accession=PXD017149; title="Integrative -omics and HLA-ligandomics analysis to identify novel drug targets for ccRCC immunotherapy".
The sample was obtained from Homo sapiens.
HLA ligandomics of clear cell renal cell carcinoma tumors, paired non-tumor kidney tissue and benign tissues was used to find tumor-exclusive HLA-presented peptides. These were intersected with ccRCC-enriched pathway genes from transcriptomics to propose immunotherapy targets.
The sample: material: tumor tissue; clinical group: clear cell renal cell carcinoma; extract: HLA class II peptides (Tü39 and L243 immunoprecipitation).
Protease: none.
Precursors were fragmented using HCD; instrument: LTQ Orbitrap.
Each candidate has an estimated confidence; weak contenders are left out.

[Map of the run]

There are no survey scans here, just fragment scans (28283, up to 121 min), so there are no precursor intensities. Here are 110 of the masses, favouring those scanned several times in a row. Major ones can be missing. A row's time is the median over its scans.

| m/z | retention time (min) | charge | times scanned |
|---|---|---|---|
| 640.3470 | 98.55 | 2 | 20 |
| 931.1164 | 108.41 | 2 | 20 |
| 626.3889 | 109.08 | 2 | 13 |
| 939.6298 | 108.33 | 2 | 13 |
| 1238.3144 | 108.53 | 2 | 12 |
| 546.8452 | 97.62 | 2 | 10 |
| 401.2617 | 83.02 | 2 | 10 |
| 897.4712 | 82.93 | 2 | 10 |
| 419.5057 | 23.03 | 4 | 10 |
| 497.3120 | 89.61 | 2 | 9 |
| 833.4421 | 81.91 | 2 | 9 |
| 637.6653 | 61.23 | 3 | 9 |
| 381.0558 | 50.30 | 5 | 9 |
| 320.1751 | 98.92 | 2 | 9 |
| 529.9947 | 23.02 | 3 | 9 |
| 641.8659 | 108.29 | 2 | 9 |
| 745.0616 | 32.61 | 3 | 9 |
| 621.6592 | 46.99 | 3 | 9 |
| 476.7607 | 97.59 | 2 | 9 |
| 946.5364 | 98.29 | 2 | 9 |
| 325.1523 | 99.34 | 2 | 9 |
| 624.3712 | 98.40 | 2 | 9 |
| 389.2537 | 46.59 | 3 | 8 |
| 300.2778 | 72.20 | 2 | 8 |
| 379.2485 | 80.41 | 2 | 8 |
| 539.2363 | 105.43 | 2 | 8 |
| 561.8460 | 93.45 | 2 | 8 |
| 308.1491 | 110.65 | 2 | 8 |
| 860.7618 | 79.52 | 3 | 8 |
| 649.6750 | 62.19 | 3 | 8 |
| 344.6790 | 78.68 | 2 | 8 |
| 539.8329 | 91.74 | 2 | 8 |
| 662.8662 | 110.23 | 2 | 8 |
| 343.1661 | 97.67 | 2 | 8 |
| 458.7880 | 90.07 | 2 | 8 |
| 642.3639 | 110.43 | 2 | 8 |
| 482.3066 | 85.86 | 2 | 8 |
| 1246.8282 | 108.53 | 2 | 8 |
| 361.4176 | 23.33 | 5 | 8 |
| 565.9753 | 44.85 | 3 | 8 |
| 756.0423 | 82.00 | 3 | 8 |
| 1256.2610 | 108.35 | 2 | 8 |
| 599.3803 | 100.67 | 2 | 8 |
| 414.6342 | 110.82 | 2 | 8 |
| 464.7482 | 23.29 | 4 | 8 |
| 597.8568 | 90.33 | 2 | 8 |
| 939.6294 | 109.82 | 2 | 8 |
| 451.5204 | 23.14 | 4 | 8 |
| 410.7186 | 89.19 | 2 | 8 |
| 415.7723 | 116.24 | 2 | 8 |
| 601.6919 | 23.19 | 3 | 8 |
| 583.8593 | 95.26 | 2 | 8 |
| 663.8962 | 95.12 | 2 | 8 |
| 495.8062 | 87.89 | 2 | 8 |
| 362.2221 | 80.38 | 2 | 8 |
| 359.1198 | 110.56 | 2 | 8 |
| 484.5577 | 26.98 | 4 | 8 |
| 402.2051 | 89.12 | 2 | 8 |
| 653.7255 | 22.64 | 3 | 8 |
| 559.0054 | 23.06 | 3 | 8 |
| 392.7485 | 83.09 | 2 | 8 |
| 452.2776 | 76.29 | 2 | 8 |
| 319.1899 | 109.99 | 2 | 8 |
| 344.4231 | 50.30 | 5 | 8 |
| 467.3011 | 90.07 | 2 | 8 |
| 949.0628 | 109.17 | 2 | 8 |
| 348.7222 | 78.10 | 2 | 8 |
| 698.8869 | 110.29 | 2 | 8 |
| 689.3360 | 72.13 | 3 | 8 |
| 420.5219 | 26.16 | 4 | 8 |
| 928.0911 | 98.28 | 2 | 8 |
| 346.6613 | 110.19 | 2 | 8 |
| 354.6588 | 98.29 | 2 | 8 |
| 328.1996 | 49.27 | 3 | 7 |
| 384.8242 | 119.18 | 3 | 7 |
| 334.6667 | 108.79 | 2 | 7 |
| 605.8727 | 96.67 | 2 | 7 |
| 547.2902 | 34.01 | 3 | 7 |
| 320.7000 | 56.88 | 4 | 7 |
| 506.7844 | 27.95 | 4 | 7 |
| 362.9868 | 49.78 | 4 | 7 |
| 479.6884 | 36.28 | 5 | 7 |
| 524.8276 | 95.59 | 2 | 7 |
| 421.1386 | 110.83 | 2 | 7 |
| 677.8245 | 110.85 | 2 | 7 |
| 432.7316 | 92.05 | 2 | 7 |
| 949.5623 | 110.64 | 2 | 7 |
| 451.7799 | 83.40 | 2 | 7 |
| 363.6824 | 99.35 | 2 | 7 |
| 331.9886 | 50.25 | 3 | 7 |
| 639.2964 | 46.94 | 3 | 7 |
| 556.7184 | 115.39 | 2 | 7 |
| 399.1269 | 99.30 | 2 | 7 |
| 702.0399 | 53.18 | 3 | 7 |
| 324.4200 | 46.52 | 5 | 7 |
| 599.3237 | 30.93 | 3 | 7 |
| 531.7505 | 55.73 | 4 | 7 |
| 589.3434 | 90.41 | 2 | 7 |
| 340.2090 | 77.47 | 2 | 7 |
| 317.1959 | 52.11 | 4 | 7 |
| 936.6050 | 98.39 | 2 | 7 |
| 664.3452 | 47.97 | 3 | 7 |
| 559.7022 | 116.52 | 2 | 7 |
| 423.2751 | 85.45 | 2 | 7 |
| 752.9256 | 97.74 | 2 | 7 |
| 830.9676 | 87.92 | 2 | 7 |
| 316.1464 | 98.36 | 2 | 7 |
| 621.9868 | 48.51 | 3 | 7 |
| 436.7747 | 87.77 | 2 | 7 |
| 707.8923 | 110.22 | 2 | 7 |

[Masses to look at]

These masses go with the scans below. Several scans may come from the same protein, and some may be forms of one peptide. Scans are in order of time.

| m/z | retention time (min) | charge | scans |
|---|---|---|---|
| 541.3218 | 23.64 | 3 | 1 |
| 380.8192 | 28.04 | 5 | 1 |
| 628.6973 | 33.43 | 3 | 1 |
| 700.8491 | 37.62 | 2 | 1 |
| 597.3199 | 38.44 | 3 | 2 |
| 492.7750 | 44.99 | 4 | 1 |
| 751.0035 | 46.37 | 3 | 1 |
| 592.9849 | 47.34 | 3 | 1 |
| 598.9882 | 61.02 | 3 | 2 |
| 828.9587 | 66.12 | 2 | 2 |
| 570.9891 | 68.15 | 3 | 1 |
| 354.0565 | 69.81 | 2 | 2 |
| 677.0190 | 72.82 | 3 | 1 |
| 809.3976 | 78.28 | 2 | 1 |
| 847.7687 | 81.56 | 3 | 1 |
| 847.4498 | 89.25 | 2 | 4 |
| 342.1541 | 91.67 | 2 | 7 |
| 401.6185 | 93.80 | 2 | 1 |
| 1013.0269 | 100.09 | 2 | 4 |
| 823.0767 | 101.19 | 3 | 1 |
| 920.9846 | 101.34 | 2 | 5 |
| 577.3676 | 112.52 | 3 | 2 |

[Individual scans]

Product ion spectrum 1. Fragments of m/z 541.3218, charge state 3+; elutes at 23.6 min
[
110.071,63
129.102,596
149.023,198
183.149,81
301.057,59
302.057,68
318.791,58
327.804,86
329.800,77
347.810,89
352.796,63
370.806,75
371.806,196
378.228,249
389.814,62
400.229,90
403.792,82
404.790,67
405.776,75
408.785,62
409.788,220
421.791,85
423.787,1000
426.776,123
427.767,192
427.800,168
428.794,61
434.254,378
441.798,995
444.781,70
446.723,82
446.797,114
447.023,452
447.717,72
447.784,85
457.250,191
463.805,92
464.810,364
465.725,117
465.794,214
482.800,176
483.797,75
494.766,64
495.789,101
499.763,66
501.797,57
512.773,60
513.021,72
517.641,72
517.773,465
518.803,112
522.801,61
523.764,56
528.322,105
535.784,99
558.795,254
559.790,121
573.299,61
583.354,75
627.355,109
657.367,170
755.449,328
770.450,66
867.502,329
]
Assignments:
400.23	y(4)+
528.32	y(5)+
657.37	y(6)+
770.45	y(7)+
867.50	y(8)+
434.25	y(8)++
583.35	y(11)++
457.25	b(4)+
627.36	b(6)+
755.45	b(7)+
378.23	b(7)++
ID: RGKDIGKPIEKGPRA (prob. 99%)
Protein: Endothelial differentiation-related factor 1 (EDF1, O60869)

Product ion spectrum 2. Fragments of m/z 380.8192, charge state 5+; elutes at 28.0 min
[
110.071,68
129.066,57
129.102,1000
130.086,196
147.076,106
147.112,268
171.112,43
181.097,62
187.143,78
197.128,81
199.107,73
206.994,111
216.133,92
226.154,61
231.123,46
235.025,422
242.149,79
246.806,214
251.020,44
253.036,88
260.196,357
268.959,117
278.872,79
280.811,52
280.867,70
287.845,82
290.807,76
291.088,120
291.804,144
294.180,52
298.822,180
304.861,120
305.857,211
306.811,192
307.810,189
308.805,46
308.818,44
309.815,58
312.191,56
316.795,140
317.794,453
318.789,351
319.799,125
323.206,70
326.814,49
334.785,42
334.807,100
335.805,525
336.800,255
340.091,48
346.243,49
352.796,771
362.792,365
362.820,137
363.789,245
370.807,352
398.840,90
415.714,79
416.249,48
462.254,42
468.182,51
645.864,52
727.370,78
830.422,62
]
Assignments:
147.11	y(1)+
260.20	y(2)+
462.25	y(4)+
727.37	y(6)+
416.25	b(4)+
129.10	y(1)-H2O+
130.09	y(1)-NH3+
110.07	imm H
ID: ISSKLQLM[Oxidation]KKHQSDLK (prob. 90%)
Protein: Hematopoietic progenitor cell antigen CD34 (CD34, P28906)

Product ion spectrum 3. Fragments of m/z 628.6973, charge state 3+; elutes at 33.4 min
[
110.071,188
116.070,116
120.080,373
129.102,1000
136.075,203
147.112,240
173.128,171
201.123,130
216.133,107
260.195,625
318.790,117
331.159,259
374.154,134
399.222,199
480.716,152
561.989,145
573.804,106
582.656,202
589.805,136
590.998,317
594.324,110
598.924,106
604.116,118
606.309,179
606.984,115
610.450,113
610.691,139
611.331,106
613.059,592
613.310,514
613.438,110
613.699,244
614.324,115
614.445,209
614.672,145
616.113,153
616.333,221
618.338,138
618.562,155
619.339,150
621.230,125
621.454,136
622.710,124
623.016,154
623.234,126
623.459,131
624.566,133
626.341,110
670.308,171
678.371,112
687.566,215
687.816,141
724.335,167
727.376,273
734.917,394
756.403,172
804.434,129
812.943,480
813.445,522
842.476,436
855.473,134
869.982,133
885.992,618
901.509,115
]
Against scan 2, this peptide measures about 15.99 Da lighter. Shared peaks include that scan's y(1)+, y(2)+ and y(6)+.
Assignments:
147.11	y(1)+
260.20	y(2)+
727.38	y(6)+
855.47	y(7)+
678.37	y(11)++
734.92	y(12)++
842.48	y(14)++
561.99	y(14)+++
885.99	y(15)++
591.00	y(15)+++
201.12	b(2)+
901.51	b(8)+
812.94	b(14)++
129.10	y(1)-H2O+
399.22	b(4)-NH3+
804.43	b(14)-NH3++
173.13	a(2)+
623.02	prec-NH3+++
110.07	imm H
813.45	b(14)++ M+1
ID: ISSKLQLMKKHQSDLK (prob. 99%)
Protein: Hematopoietic progenitor cell antigen CD34 (CD34, P28906)

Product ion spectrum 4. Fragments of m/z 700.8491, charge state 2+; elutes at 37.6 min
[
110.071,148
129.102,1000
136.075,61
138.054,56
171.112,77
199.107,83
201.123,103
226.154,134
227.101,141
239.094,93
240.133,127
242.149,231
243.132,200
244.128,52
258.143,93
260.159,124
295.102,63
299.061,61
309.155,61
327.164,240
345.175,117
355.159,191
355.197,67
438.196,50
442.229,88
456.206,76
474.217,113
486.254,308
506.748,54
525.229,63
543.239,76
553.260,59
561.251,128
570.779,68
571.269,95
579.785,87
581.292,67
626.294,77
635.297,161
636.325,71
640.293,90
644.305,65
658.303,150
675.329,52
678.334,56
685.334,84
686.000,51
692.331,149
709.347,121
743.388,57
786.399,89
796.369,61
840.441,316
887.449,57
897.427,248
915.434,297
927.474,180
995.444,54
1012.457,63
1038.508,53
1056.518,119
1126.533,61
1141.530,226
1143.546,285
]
Assignments:
260.16	y(2)+
486.25	y(4)+
743.39	y(6)+
840.44	y(7)+
927.47	y(8)+
1056.52	y(9)+
1143.55	y(10)+
636.33	y(11)++
258.14	b(2)+
345.18	b(3)+
474.22	b(4)+
561.25	b(5)+
658.30	b(6)+
786.40	b(7)+
915.43	b(8)+
506.75	b(9)++
1141.53	b(10)+
571.27	b(10)++
635.30	b(11)++
242.15	y(2)-H2O+
243.13	y(2)-NH3+
1038.51	y(9)-H2O+
240.13	b(2)-H2O+
327.16	b(3)-H2O+
456.21	b(4)-H2O+
543.24	b(5)-H2O+
640.29	b(6)-H2O+
897.43	b(8)-H2O+
626.29	b(11)-H2O++
692.33	prec-NH3++
199.11	internal EP-CO
226.15	internal PK
227.10	internal EP
355.16	internal PEQ
355.20	internal PKE
442.23	internal ESPK
581.29	internal PKEPE
709.35	internal PKEPEQ
ID: [Acetyl]-SKSESPKEPEQL (prob. 99%)
Protein: Heterogeneous nuclear ribonucleoprotein A1 (HNRNPA1, P09651) (or a close relative)

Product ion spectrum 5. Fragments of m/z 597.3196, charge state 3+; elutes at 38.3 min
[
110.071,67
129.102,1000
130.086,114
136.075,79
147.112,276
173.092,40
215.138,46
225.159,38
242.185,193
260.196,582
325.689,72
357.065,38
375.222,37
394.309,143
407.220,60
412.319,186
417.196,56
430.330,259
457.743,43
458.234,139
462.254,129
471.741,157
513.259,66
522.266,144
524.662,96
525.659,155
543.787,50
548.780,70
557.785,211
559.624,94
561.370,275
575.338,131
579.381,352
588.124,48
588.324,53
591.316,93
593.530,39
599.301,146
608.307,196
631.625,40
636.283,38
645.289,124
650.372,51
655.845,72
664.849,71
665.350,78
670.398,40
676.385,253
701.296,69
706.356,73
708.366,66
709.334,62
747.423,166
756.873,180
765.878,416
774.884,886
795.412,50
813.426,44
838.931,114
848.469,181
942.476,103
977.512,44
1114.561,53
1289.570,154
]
Assignments:
147.11	y(1)+
260.20	y(2)+
375.22	y(3)+
462.25	y(4)+
575.34	y(5)+
676.39	y(6)+
747.42	y(7)+
848.47	y(8)+
977.51	y(9)+
706.36	y(12)++
774.88	y(13)++
838.93	y(14)++
559.62	y(14)+++
242.19	b(2)+
650.37	b(5)+
325.69	b(5)++
407.22	b(6)++
942.48	b(7)+
471.74	b(7)++
522.27	b(8)++
1114.56	b(9)+
557.79	b(9)++
608.31	b(10)++
664.85	b(11)++
708.37	b(12)++
765.88	b(13)++
129.10	y(1)-H2O+
130.09	y(1)-NH3+
225.16	b(2)-NH3+
513.26	b(8)-H2O++
548.78	b(9)-H2O++
599.30	b(10)-H2O++
655.85	b(11)-H2O++
756.87	b(13)-H2O++
591.32	prec-H2O+++
173.09	internal TA
215.14	internal TL
417.20	internal TLSD
110.07	imm H
136.08	imm Y
665.35	b(11)++ M+1
ID: LKHRDYETATLSDIK (prob. 99%)
Protein: Alpha-actinin-4 (ACTN4, O43707)

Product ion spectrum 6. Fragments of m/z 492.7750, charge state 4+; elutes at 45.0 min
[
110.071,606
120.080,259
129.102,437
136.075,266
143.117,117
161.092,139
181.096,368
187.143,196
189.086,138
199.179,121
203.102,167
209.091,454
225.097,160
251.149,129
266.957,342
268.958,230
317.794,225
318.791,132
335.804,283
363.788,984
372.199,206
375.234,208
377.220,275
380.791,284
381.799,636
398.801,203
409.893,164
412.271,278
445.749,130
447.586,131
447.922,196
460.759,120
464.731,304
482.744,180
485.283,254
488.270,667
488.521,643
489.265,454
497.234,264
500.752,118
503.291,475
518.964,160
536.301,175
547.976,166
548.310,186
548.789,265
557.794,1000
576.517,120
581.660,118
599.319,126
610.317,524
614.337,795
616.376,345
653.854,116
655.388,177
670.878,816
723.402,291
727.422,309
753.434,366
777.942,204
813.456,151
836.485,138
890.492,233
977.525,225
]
Assignments:
375.23	y(3)+
503.29	y(4)+
616.38	y(5)+
753.43	y(6)+
377.22	y(6)++
890.49	y(7)+
445.75	y(7)++
977.53	y(8)+
489.27	y(8)++
557.79	y(9)++
372.20	y(9)+++
614.34	y(10)++
409.89	y(10)+++
670.88	y(11)++
447.59	y(11)+++
727.42	y(12)++
485.28	y(12)+++
777.94	y(13)++
518.96	y(13)+++
547.98	y(14)+++
581.66	y(15)+++
460.76	y(16)++++
548.79	y(9)-H2O++
209.09	b(2)-NH3+
497.23	b(5)-H2O+
610.32	b(6)-H2O+
723.40	b(7)-H2O+
836.49	b(8)-H2O+
599.32	b(11)-H2O++
488.27	prec-H2O++++
488.52	prec-NH3++++
161.09	internal TS-CO
189.09	internal TS
225.10	internal HS
251.15	internal LH
110.07	imm H
447.92	y(11)+++ M+1
548.31	y(14)+++ M+1
ID: QPTSTIILHSHHLQISR (prob. 99%)
Protein: Endoplasmic reticulum aminopeptidase 1 (ERAP1, Q9NZ08)

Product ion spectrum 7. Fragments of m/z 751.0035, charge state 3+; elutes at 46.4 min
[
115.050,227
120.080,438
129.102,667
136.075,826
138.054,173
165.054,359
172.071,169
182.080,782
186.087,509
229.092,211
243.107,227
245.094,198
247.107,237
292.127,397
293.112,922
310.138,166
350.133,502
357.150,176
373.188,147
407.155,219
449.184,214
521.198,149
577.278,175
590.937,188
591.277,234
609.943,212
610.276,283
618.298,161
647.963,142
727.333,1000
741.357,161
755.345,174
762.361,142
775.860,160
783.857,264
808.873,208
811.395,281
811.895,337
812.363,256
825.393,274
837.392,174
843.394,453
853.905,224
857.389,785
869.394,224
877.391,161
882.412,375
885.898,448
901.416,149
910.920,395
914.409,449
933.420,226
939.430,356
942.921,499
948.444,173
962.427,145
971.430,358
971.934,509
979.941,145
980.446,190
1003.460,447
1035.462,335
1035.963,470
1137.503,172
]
Assignments:
182.08	y(1)+
310.14	y(2)+
449.18	b(4)+
577.28	b(5)+
727.33	b(15)++
775.86	b(16)++
857.39	b(17)++
885.90	b(18)++
914.41	b(19)++
942.92	b(20)++
971.43	b(21)++
1035.46	b(22)++
292.13	y(2)-H2O+
293.11	y(2)-NH3+
350.13	y(3)-NH3+
407.16	y(4)-NH3+
521.20	y(6)-NH3+
877.39	b(18)-NH3++
962.43	b(21)-H2O++
115.05	internal GG
172.07	internal GN
186.09	internal GQ
229.09	internal GGN
243.11	internal GGQ
245.09	internal PM[Oxidation]
373.19	internal PM[Oxidation]K
120.08	imm F
136.08	imm Y
971.93	b(21)++ M+1
1035.96	b(22)++ M+1
ID: FGPM[Oxidation]KGGNFGGRSSGPYGGGGQY (prob. 90%)
Protein: Heterogeneous nuclear ribonucleoprotein A1 (HNRNPA1, P09651) (or a close relative)

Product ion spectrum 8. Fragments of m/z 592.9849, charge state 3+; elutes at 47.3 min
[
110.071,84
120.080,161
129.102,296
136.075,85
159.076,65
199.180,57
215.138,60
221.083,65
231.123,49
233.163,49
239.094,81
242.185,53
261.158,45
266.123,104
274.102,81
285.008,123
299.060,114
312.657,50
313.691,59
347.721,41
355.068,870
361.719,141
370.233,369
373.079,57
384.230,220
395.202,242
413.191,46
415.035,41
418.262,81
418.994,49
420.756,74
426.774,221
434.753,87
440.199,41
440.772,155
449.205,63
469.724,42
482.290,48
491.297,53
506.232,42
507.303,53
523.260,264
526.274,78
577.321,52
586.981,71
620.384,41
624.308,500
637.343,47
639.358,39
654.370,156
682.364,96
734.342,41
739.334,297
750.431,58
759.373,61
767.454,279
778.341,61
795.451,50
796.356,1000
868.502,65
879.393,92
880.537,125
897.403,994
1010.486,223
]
Assignments:
395.20	y(3)+
523.26	y(4)+
624.31	y(5)+
312.66	y(5)++
739.33	y(6)+
796.36	y(7)+
897.40	y(8)+
449.21	y(8)++
1010.49	y(9)+
242.19	b(2)+
507.30	b(4)+
654.37	b(5)+
767.45	b(6)+
384.23	b(6)++
880.54	b(7)+
440.77	b(7)++
491.30	b(8)++
577.32	b(10)++
506.23	y(4)-NH3+
778.34	y(7)-H2O+
879.39	y(8)-H2O+
440.20	y(8)-H2O++
759.37	y(13)-H2O++
637.34	b(5)-NH3+
750.43	b(6)-NH3+
482.29	b(8)-H2O++
586.98	prec-H2O+++
159.08	internal TG
215.14	internal LT
233.16	internal FL-CO
261.16	internal FL
266.12	internal HQ
274.10	internal TGD
413.19	internal HQF
526.27	internal HQFL
110.07	imm H
120.08	imm F
136.08	imm Y
ID: IKHQFLLTGDTQGRY (prob. 99%)
Protein: Alpha-1B-glycoprotein (A1BG, P04217)

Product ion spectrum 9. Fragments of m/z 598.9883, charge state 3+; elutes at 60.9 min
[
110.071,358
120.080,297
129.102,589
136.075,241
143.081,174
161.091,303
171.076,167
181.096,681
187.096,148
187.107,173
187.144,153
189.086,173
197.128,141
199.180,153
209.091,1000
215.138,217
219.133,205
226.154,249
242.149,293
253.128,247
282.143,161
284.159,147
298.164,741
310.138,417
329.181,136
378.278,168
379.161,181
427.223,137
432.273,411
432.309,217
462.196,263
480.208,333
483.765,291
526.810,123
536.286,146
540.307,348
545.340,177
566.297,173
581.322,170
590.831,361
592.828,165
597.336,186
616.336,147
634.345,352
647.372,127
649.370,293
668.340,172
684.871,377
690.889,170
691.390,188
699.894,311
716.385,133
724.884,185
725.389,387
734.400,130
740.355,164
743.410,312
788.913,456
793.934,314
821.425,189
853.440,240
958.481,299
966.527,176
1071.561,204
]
Assignments:
219.13	y(2)+
597.34	y(5)+
821.43	y(7)+
958.48	y(8)+
1071.56	y(9)+
536.29	y(9)++
592.83	y(10)++
649.37	y(11)++
699.89	y(12)++
743.41	y(13)++
793.93	y(14)++
209.09	b(2)+
310.14	b(3)+
668.34	b(12)++
724.88	b(13)++
788.91	b(14)++
329.18	y(3)-H2O+
716.39	y(6)-H2O+
690.89	y(12)-H2O++
379.16	b(4)-H2O+
480.21	b(5)-H2O+
181.10	a(2)+
282.14	a(3)+
161.09	internal TS-CO
171.08	internal TS-H2O
187.14	internal TI-CO
189.09	internal TS
197.13	internal TI-H2O
215.14	internal TI
242.15	internal LQ
110.07	imm H
691.39	y(12)-H2O++ M+1
ID: [Gln->pyro-Glu]-QPTSTIILHSHHLQIS (prob. 99%)
Protein: Endoplasmic reticulum aminopeptidase 1 (ERAP1, Q9NZ08)

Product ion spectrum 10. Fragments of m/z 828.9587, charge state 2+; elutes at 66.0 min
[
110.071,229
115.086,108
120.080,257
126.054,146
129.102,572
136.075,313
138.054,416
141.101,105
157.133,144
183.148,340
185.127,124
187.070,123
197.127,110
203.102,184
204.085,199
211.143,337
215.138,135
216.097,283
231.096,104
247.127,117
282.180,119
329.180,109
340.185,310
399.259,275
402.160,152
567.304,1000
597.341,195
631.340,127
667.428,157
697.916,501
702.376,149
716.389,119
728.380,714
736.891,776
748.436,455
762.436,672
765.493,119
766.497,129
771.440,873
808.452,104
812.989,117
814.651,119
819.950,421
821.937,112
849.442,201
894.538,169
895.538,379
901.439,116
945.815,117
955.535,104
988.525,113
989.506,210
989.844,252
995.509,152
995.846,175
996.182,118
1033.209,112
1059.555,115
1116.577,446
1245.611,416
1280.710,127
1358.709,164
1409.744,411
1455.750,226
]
Assignments:
631.34	y(5)+
702.38	y(6)+
849.44	y(7)+
567.30	y(10)++
736.89	y(13)++
185.13	b(2)+
282.18	b(3)+
808.45	b(8)+
955.54	b(9)+
697.92	b(13)++
762.44	b(14)++
402.16	y(3)-NH3+
988.53	y(8)-NH3+
1059.56	y(9)-NH3+
1116.58	y(10)-NH3+
1245.61	y(11)-NH3+
1358.71	y(12)-NH3+
1455.75	y(13)-NH3+
728.38	y(13)-NH3++
157.13	a(2)+
819.95	prec-H2O++
183.15	internal PL-CO
187.07	internal EG
211.14	internal PL
340.19	internal PLE
120.08	imm F
ID: LAPLEGARFALVRED (prob. 99%)
Protein: Alpha-1B-glycoprotein (A1BG, P04217)

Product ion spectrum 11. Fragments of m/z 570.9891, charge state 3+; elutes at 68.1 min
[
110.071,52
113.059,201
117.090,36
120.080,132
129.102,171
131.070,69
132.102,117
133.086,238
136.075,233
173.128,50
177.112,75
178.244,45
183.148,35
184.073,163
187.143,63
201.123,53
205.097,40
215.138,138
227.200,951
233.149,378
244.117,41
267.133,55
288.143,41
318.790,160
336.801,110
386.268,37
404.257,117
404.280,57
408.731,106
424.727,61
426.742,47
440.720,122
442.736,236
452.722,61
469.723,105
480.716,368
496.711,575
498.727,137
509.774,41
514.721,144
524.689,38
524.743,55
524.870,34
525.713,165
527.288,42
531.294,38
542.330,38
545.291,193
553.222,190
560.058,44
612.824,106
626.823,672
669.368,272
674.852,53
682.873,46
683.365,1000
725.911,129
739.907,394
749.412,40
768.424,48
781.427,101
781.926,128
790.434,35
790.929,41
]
Assignments:
132.10	y(1)+
233.15	y(2)+
509.77	b(8)++
545.29	b(9)++
626.82	b(10)++
683.37	b(11)++
739.91	b(12)++
790.43	b(13)++
215.14	y(2)-H2O+
674.85	b(11)-NH3++
781.43	b(13)-H2O++
120.08	imm F
136.08	imm Y
781.93	b(13)-H2O++ M+1
790.93	b(13)++ M+1
ID: RRKDFVSEAYLITL (prob. 45%); alternatively RRKDFVSEAYLLTL (prob. 45%)
Protein: Cytoplasmic FMR1-interacting protein 1 (CYFIP1, Q7L576) (or a close relative)

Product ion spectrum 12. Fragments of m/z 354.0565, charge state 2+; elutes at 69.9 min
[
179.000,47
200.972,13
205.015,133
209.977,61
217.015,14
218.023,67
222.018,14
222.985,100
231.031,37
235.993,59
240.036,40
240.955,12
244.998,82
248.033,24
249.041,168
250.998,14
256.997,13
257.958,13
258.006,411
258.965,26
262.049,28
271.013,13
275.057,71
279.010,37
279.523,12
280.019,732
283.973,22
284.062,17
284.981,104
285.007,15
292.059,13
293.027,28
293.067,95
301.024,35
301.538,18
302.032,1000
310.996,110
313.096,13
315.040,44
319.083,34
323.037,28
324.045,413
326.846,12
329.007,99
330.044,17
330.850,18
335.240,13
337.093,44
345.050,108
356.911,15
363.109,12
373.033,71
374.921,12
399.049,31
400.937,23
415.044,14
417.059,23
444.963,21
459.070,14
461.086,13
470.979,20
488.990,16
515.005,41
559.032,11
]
Assignments: -
ID: no reliable match

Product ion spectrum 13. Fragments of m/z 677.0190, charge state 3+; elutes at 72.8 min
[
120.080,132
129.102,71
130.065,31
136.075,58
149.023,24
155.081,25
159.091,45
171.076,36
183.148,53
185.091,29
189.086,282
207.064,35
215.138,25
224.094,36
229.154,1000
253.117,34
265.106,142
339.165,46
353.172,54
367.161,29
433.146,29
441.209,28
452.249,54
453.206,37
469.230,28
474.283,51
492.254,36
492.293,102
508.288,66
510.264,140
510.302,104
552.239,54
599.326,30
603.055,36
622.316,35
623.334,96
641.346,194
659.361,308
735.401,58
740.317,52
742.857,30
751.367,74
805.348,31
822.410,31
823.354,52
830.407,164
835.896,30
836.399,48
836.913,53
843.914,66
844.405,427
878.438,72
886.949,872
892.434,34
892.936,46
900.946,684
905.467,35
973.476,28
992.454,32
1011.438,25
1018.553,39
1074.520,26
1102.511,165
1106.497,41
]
Assignments:
229.15	y(2)+
992.45	b(8)+
1106.50	b(9)+
751.37	b(13)++
844.41	b(14)++
900.95	b(15)++
510.30	y(4)-H2O+
742.86	b(13)-NH3++
835.90	b(14)-NH3++
892.43	b(15)-NH3++
120.08	imm F
136.08	imm Y
159.09	imm W
836.40	b(14)-NH3++ M+1
892.94	b(15)-NH3++ M+1
ID: NGPFRYQENPRAAWLPI (prob. 90%)
Protein: Semaphorin-5B (SEMA5B, Q9P283)

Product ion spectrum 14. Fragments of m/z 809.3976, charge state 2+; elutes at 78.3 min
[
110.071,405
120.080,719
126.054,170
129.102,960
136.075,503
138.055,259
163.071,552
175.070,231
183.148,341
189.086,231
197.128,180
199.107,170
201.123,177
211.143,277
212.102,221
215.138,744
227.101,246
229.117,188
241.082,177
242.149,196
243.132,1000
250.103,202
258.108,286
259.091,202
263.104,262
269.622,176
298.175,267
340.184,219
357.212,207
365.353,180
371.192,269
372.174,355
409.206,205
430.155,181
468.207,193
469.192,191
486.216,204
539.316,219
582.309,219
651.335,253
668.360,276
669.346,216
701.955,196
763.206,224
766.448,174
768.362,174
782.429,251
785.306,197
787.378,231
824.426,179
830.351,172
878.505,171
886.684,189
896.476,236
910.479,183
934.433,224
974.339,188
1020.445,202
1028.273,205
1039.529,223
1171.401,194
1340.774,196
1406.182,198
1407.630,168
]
Assignments:
163.07	y(2)+
250.10	y(3)+
243.13	b(2)+
372.17	b(3)+
582.31	b(5)+
669.35	b(6)+
782.43	b(7)+
910.48	b(8)+
1039.53	b(9)+
651.34	b(6)-H2O+
215.14	a(2)+
298.18	internal PLS
340.18	internal EPL
371.19	internal LQE
486.22	internal QELD
539.32	internal PLSLQ
668.36	internal PLSLQE
ID: LEEPLSLQELDTSSG (prob. 99%)
Protein: Coronin-1A (CORO1A, P31146)

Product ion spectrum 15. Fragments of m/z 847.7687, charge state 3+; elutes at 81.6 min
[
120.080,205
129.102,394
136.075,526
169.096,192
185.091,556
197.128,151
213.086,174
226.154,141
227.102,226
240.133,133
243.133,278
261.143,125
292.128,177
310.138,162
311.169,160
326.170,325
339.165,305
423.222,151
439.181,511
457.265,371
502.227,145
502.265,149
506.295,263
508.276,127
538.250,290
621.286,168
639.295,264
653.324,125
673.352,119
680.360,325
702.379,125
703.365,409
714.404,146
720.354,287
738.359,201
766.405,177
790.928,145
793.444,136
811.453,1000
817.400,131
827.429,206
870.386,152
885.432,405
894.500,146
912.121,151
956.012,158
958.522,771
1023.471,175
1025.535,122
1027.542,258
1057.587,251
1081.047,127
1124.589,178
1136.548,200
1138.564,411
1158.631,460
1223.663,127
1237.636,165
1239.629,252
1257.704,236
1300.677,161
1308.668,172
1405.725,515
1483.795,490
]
Assignments:
653.32	y(5)+
766.41	y(6)+
894.50	y(7)+
1138.56	y(9)+
1237.64	y(10)+
1308.67	y(11)+
1405.73	y(12)+
703.37	y(12)++
956.01	y(16)++
339.17	b(3)+
502.23	b(4)+
1023.47	b(8)+
1136.55	b(9)+
311.17	a(3)+
506.30	internal KTYL
136.08	imm Y
ID: [Gln->pyro-Glu]-QNLYEKTYLPAVDEKLRDLYS (prob. 99%)
Protein: Apolipoprotein C-II (APOC2, P02655)
Probable second peptide in the scan: DPPEVTVFPKEPVEL (2+), giving b(2)+ 213.09, y(2)+ 261.14, b(3)+ 310.14, b(4)+ 439.18, y(4)+ 457.27, b(5)+ 538.25, b(6)+ 639.30, y(6)+ 714.40, b(7)+ 738.36, y(7)+ 811.45, b(8)+ 885.43, y(8)+ 958.52, y(9)+ 1057.59, y(10)+ 1158.63, y(11)+ 1257.70, y(13)+ 1483.80

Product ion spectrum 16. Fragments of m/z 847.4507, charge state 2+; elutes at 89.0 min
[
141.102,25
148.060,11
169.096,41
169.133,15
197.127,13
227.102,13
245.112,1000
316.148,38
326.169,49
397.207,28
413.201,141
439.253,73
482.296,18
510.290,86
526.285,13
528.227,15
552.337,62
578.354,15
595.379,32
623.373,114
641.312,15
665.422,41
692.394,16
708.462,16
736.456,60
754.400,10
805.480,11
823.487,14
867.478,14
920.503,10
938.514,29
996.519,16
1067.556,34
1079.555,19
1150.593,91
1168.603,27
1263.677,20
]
Assignments:
148.06	y(1)+
245.11	y(2)+
316.15	y(3)+
413.20	y(4)+
526.29	y(5)+
169.10	b(2)+
397.21	b(4)+
510.29	b(5)+
623.37	b(6)+
736.46	b(7)+
823.49	b(8)+
938.51	b(9)+
1067.56	b(10)+
1168.60	b(11)+
227.10	y(2)-H2O+
805.48	b(8)-H2O+
920.50	b(9)-H2O+
1150.59	b(11)-H2O+
1263.68	b(12)-H2O+
141.10	a(2)+
482.30	a(5)+
595.38	a(6)+
708.46	a(7)+
169.13	internal PV-CO
197.13	internal PV
326.17	internal PVE
439.25	internal PVEL
552.34	internal PVELI
665.42	internal PVELIL
ID: APVELILSDETLPAPE (prob. 99%)
Protein: Alpha-1B-glycoprotein (A1BG, P04217)

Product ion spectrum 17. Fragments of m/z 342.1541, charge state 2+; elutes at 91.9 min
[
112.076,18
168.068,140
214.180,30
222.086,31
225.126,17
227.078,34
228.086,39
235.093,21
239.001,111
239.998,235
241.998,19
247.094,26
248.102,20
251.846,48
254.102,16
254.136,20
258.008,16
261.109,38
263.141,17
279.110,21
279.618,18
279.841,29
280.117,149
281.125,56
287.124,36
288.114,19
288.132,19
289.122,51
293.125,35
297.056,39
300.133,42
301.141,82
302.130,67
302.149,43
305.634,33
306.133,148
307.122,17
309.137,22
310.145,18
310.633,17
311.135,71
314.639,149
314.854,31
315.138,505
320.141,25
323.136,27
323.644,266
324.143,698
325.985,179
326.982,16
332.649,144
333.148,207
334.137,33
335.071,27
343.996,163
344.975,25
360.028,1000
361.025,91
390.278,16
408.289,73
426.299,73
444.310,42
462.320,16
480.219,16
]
Assignments: -
ID: no peptide assigned

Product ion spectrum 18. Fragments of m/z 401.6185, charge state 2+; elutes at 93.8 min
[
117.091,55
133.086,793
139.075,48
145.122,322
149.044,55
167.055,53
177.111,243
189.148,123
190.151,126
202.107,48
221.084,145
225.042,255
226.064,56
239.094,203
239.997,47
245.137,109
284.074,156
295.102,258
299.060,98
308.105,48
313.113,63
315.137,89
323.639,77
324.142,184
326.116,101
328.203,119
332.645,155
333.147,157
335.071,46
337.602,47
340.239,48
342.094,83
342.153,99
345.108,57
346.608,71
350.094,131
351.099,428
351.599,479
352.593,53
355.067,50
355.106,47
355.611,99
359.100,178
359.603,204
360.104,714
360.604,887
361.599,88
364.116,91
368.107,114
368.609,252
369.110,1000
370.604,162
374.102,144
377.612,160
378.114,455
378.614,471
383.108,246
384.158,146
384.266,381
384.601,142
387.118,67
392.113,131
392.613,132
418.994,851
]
Assignments: -
ID: none found

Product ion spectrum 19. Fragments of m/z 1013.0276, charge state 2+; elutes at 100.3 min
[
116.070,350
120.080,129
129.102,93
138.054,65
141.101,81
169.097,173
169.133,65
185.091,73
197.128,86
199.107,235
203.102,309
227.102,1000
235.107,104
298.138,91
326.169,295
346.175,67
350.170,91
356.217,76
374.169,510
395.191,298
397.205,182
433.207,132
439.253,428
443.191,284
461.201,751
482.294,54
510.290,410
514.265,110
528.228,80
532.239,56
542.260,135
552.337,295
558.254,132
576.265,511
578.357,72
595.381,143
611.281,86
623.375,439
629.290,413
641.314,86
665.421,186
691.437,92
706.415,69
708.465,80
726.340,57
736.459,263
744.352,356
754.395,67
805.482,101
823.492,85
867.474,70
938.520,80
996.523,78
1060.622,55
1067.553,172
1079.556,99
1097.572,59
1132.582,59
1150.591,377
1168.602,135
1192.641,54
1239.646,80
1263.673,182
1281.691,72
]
Compared with scan 16, the neutral mass is about 331.15 Da heavier. The peaks in common include scan 16's b(4)+, b(5)+, b(6)+, b(7)+, b(8)+, b(9)+, b(10)+ and b(11)+. Shifted by that mass: that scan's y(2)+ to 576.27 (y(5)+ here), y(4)+ to 744.35 (y(7)+ here).
Assignments:
116.07	y(1)+
203.10	y(2)+
350.17	y(3)+
576.27	y(5)+
744.35	y(7)+
169.10	b(2)+
397.21	b(4)+
510.29	b(5)+
623.38	b(6)+
736.46	b(7)+
823.49	b(8)+
938.52	b(9)+
1067.55	b(10)+
1168.60	b(11)+
1281.69	b(12)+
185.09	y(2)-H2O+
461.20	y(4)-H2O+
558.25	y(5)-H2O+
629.29	y(6)-H2O+
726.34	y(7)-H2O+
805.48	b(8)-H2O+
1150.59	b(11)-H2O+
1263.67	b(12)-H2O+
141.10	a(2)+
482.29	a(5)+
595.38	a(6)+
708.47	a(7)+
169.13	internal PV-CO
197.13	internal PV
199.11	internal PE-CO
227.10	internal PE
235.11	internal FS
298.14	internal APE
326.17	internal PVE
356.22	internal ELI
374.17	internal PEF
395.19	internal PAPE
439.25	internal PVEL
542.26	internal PAPEF
552.34	internal PVELI
665.42	internal PVELIL
120.08	imm F
ID: APVELILSDETLPAPEFSP (prob. 99%)
Protein: Alpha-1B-glycoprotein (A1BG, P04217)

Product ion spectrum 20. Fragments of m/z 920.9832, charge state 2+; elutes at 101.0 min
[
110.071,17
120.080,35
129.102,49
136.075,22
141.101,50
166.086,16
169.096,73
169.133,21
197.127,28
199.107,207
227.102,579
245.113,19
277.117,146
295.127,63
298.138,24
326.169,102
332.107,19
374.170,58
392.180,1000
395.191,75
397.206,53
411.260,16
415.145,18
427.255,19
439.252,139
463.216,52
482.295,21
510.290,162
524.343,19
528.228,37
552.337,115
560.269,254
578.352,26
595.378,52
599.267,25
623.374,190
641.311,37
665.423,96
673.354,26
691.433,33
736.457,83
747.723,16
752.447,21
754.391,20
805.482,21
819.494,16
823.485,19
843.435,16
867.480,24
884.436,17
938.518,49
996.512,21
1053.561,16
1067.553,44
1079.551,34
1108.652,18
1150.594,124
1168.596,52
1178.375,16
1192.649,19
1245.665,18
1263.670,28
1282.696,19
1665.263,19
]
Against scan 16, this peptide measures about 147.07 Da heavier. The peaks in common include that scan's b(4)+, b(5)+, b(6)+, b(7)+, b(8)+, b(9)+, b(10)+ and b(11)+. Shifted by that mass: scan 16's y(1)+ to 295.13 (y(2)+ here), y(2)+ to 392.18 (y(3)+ here), y(3)+ to 463.22 (y(4)+ here), y(4)+ to 560.27 (y(5)+ here), y(5)+ to 673.35 (y(6)+ here).
Assignments:
166.09	y(1)+
295.13	y(2)+
392.18	y(3)+
463.22	y(4)+
560.27	y(5)+
673.35	y(6)+
169.10	b(2)+
397.21	b(4)+
510.29	b(5)+
623.37	b(6)+
736.46	b(7)+
823.49	b(8)+
938.52	b(9)+
1067.55	b(10)+
1168.60	b(11)+
277.12	y(2)-H2O+
374.17	y(3)-H2O+
805.48	b(8)-H2O+
1150.59	b(11)-H2O+
1263.67	b(12)-H2O+
141.10	a(2)+
482.30	a(5)+
595.38	a(6)+
169.13	internal PV-CO
197.13	internal PV
199.11	internal PE-CO
227.10	internal PE
298.14	internal APE
326.17	internal PVE
332.11	internal SDE
395.19	internal PAPE
439.25	internal PVEL
552.34	internal PVELI
665.42	internal PVELIL
120.08	imm F
ID: APVELILSDETLPAPEF (prob. 99%)
Protein: Alpha-1B-glycoprotein (A1BG, P04217)

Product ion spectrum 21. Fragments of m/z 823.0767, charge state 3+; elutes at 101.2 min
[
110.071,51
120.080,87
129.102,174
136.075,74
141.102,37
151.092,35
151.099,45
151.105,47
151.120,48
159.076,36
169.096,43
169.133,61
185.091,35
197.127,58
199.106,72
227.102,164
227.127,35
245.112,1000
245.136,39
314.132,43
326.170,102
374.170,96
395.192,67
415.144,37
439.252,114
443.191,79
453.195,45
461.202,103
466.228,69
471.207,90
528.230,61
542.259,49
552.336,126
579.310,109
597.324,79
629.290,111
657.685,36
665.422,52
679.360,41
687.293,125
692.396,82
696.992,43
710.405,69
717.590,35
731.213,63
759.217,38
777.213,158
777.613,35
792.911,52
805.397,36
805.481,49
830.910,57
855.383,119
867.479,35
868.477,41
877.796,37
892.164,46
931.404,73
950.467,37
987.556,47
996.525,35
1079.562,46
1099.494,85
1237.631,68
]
Assignments:
245.11	y(2)+
471.21	y(4)+
931.40	y(8)+
1099.49	y(10)+
159.08	b(2)+
597.32	b(6)+
710.41	b(7)+
227.10	y(2)-H2O+
453.20	y(4)-H2O+
687.29	y(6)-H2O+
466.23	b(5)-H2O+
579.31	b(6)-H2O+
692.40	b(7)-H2O+
805.48	b(8)-H2O+
1237.63	b(12)-H2O+
141.10	internal AP-CO
169.10	internal AP
169.13	internal PV-CO
185.09	internal SP
197.13	internal PV
314.13	internal SPE
326.17	internal PVE
374.17	internal PEF
395.19	internal PAPE
439.25	internal PVEL
461.20	internal PEFS
542.26	internal PAPEF
552.34	internal PVELI
629.29	internal PAPEFS
665.42	internal PVELIL
120.08	imm F
ID: SAPVELILSDETLPAPEFSPEPE (prob. 90%)
Protein: Alpha-1B-glycoprotein (A1BG, P04217)

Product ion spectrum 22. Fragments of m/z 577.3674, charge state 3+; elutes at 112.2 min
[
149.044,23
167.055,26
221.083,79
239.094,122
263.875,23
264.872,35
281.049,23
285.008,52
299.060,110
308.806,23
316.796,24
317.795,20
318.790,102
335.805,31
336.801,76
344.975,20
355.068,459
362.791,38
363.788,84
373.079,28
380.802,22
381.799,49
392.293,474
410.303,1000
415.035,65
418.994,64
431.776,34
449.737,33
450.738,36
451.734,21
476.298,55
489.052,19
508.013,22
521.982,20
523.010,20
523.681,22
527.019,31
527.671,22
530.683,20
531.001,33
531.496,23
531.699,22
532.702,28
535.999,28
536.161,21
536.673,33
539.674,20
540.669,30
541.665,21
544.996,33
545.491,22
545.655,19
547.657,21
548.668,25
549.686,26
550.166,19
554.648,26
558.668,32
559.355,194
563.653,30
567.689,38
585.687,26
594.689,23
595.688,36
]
Assignments: -
ID: none found

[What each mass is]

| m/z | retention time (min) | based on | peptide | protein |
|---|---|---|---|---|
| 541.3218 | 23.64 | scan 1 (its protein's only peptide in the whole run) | RGKDIGKPIEKGPRA | EDF1 (rests on one peptide) |
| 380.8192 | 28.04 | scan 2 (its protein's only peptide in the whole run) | ISSKLQLM[Oxidation]KKHQSDLK | CD34 (rests on one peptide) |
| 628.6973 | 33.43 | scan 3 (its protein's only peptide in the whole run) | ISSKLQLMKKHQSDLK | CD34 (rests on one peptide) |
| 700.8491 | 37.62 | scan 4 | [Acetyl]-SKSESPKEPEQL | HNRNPA1 (or a close relative) |
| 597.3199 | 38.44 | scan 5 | LKHRDYETATLSDIK | ACTN4 |
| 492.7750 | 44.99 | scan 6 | QPTSTIILHSHHLQISR | ERAP1 |
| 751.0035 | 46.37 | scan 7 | FGPM[Oxidation]KGGNFGGRSSGPYGGGGQY | HNRNPA1 (or a close relative) |
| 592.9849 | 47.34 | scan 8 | IKHQFLLTGDTQGRY | A1BG |
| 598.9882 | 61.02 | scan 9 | [Gln->pyro-Glu]-QPTSTIILHSHHLQIS | ERAP1 |
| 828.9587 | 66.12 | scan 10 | LAPLEGARFALVRED | A1BG |
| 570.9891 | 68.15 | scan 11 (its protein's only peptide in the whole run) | RRKDFVSEAYLITL (I or L uncertain) | CYFIP1 (or a close relative) (rests on one peptide) |
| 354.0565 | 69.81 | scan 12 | unassigned | - |
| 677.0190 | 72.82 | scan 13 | NGPFRYQENPRAAWLPI | SEMA5B |
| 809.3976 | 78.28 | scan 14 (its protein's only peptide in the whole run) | LEEPLSLQELDTSSG | CORO1A (rests on one peptide) |
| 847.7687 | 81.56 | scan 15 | [Gln->pyro-Glu]-QNLYEKTYLPAVDEKLRDLYS | APOC2 |
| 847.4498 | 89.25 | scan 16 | APVELILSDETLPAPE | A1BG |
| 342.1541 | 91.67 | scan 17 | unassigned | - |
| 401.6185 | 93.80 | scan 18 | unassigned | - |
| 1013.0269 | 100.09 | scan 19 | APVELILSDETLPAPEFSP | A1BG |
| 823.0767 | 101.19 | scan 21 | SAPVELILSDETLPAPEFSPEPE | A1BG |
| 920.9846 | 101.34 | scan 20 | APVELILSDETLPAPEF | A1BG |
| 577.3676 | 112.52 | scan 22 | unassigned | - |

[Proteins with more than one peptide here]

- Scans 4 and 7: 2 peptides of Heterogeneous nuclear ribonucleoprotein A1 (HNRNPA1, P09651). These scans cover residues 2-13 and 325-347 of its 372 residues. Each could also come from a close relative.
- Scans 6 and 9: 2 peptides of Endoplasmic reticulum aminopeptidase 1 (ERAP1, Q9NZ08). These scans cover residues 88-104 of its 941 residues.
- Scans 8, 10, 16, 19, 20 and 21: 6 peptides of Alpha-1B-glycoprotein (A1BG, P04217). These scans cover residues 77-91, 294-316 and 326-340 of its 495 residues.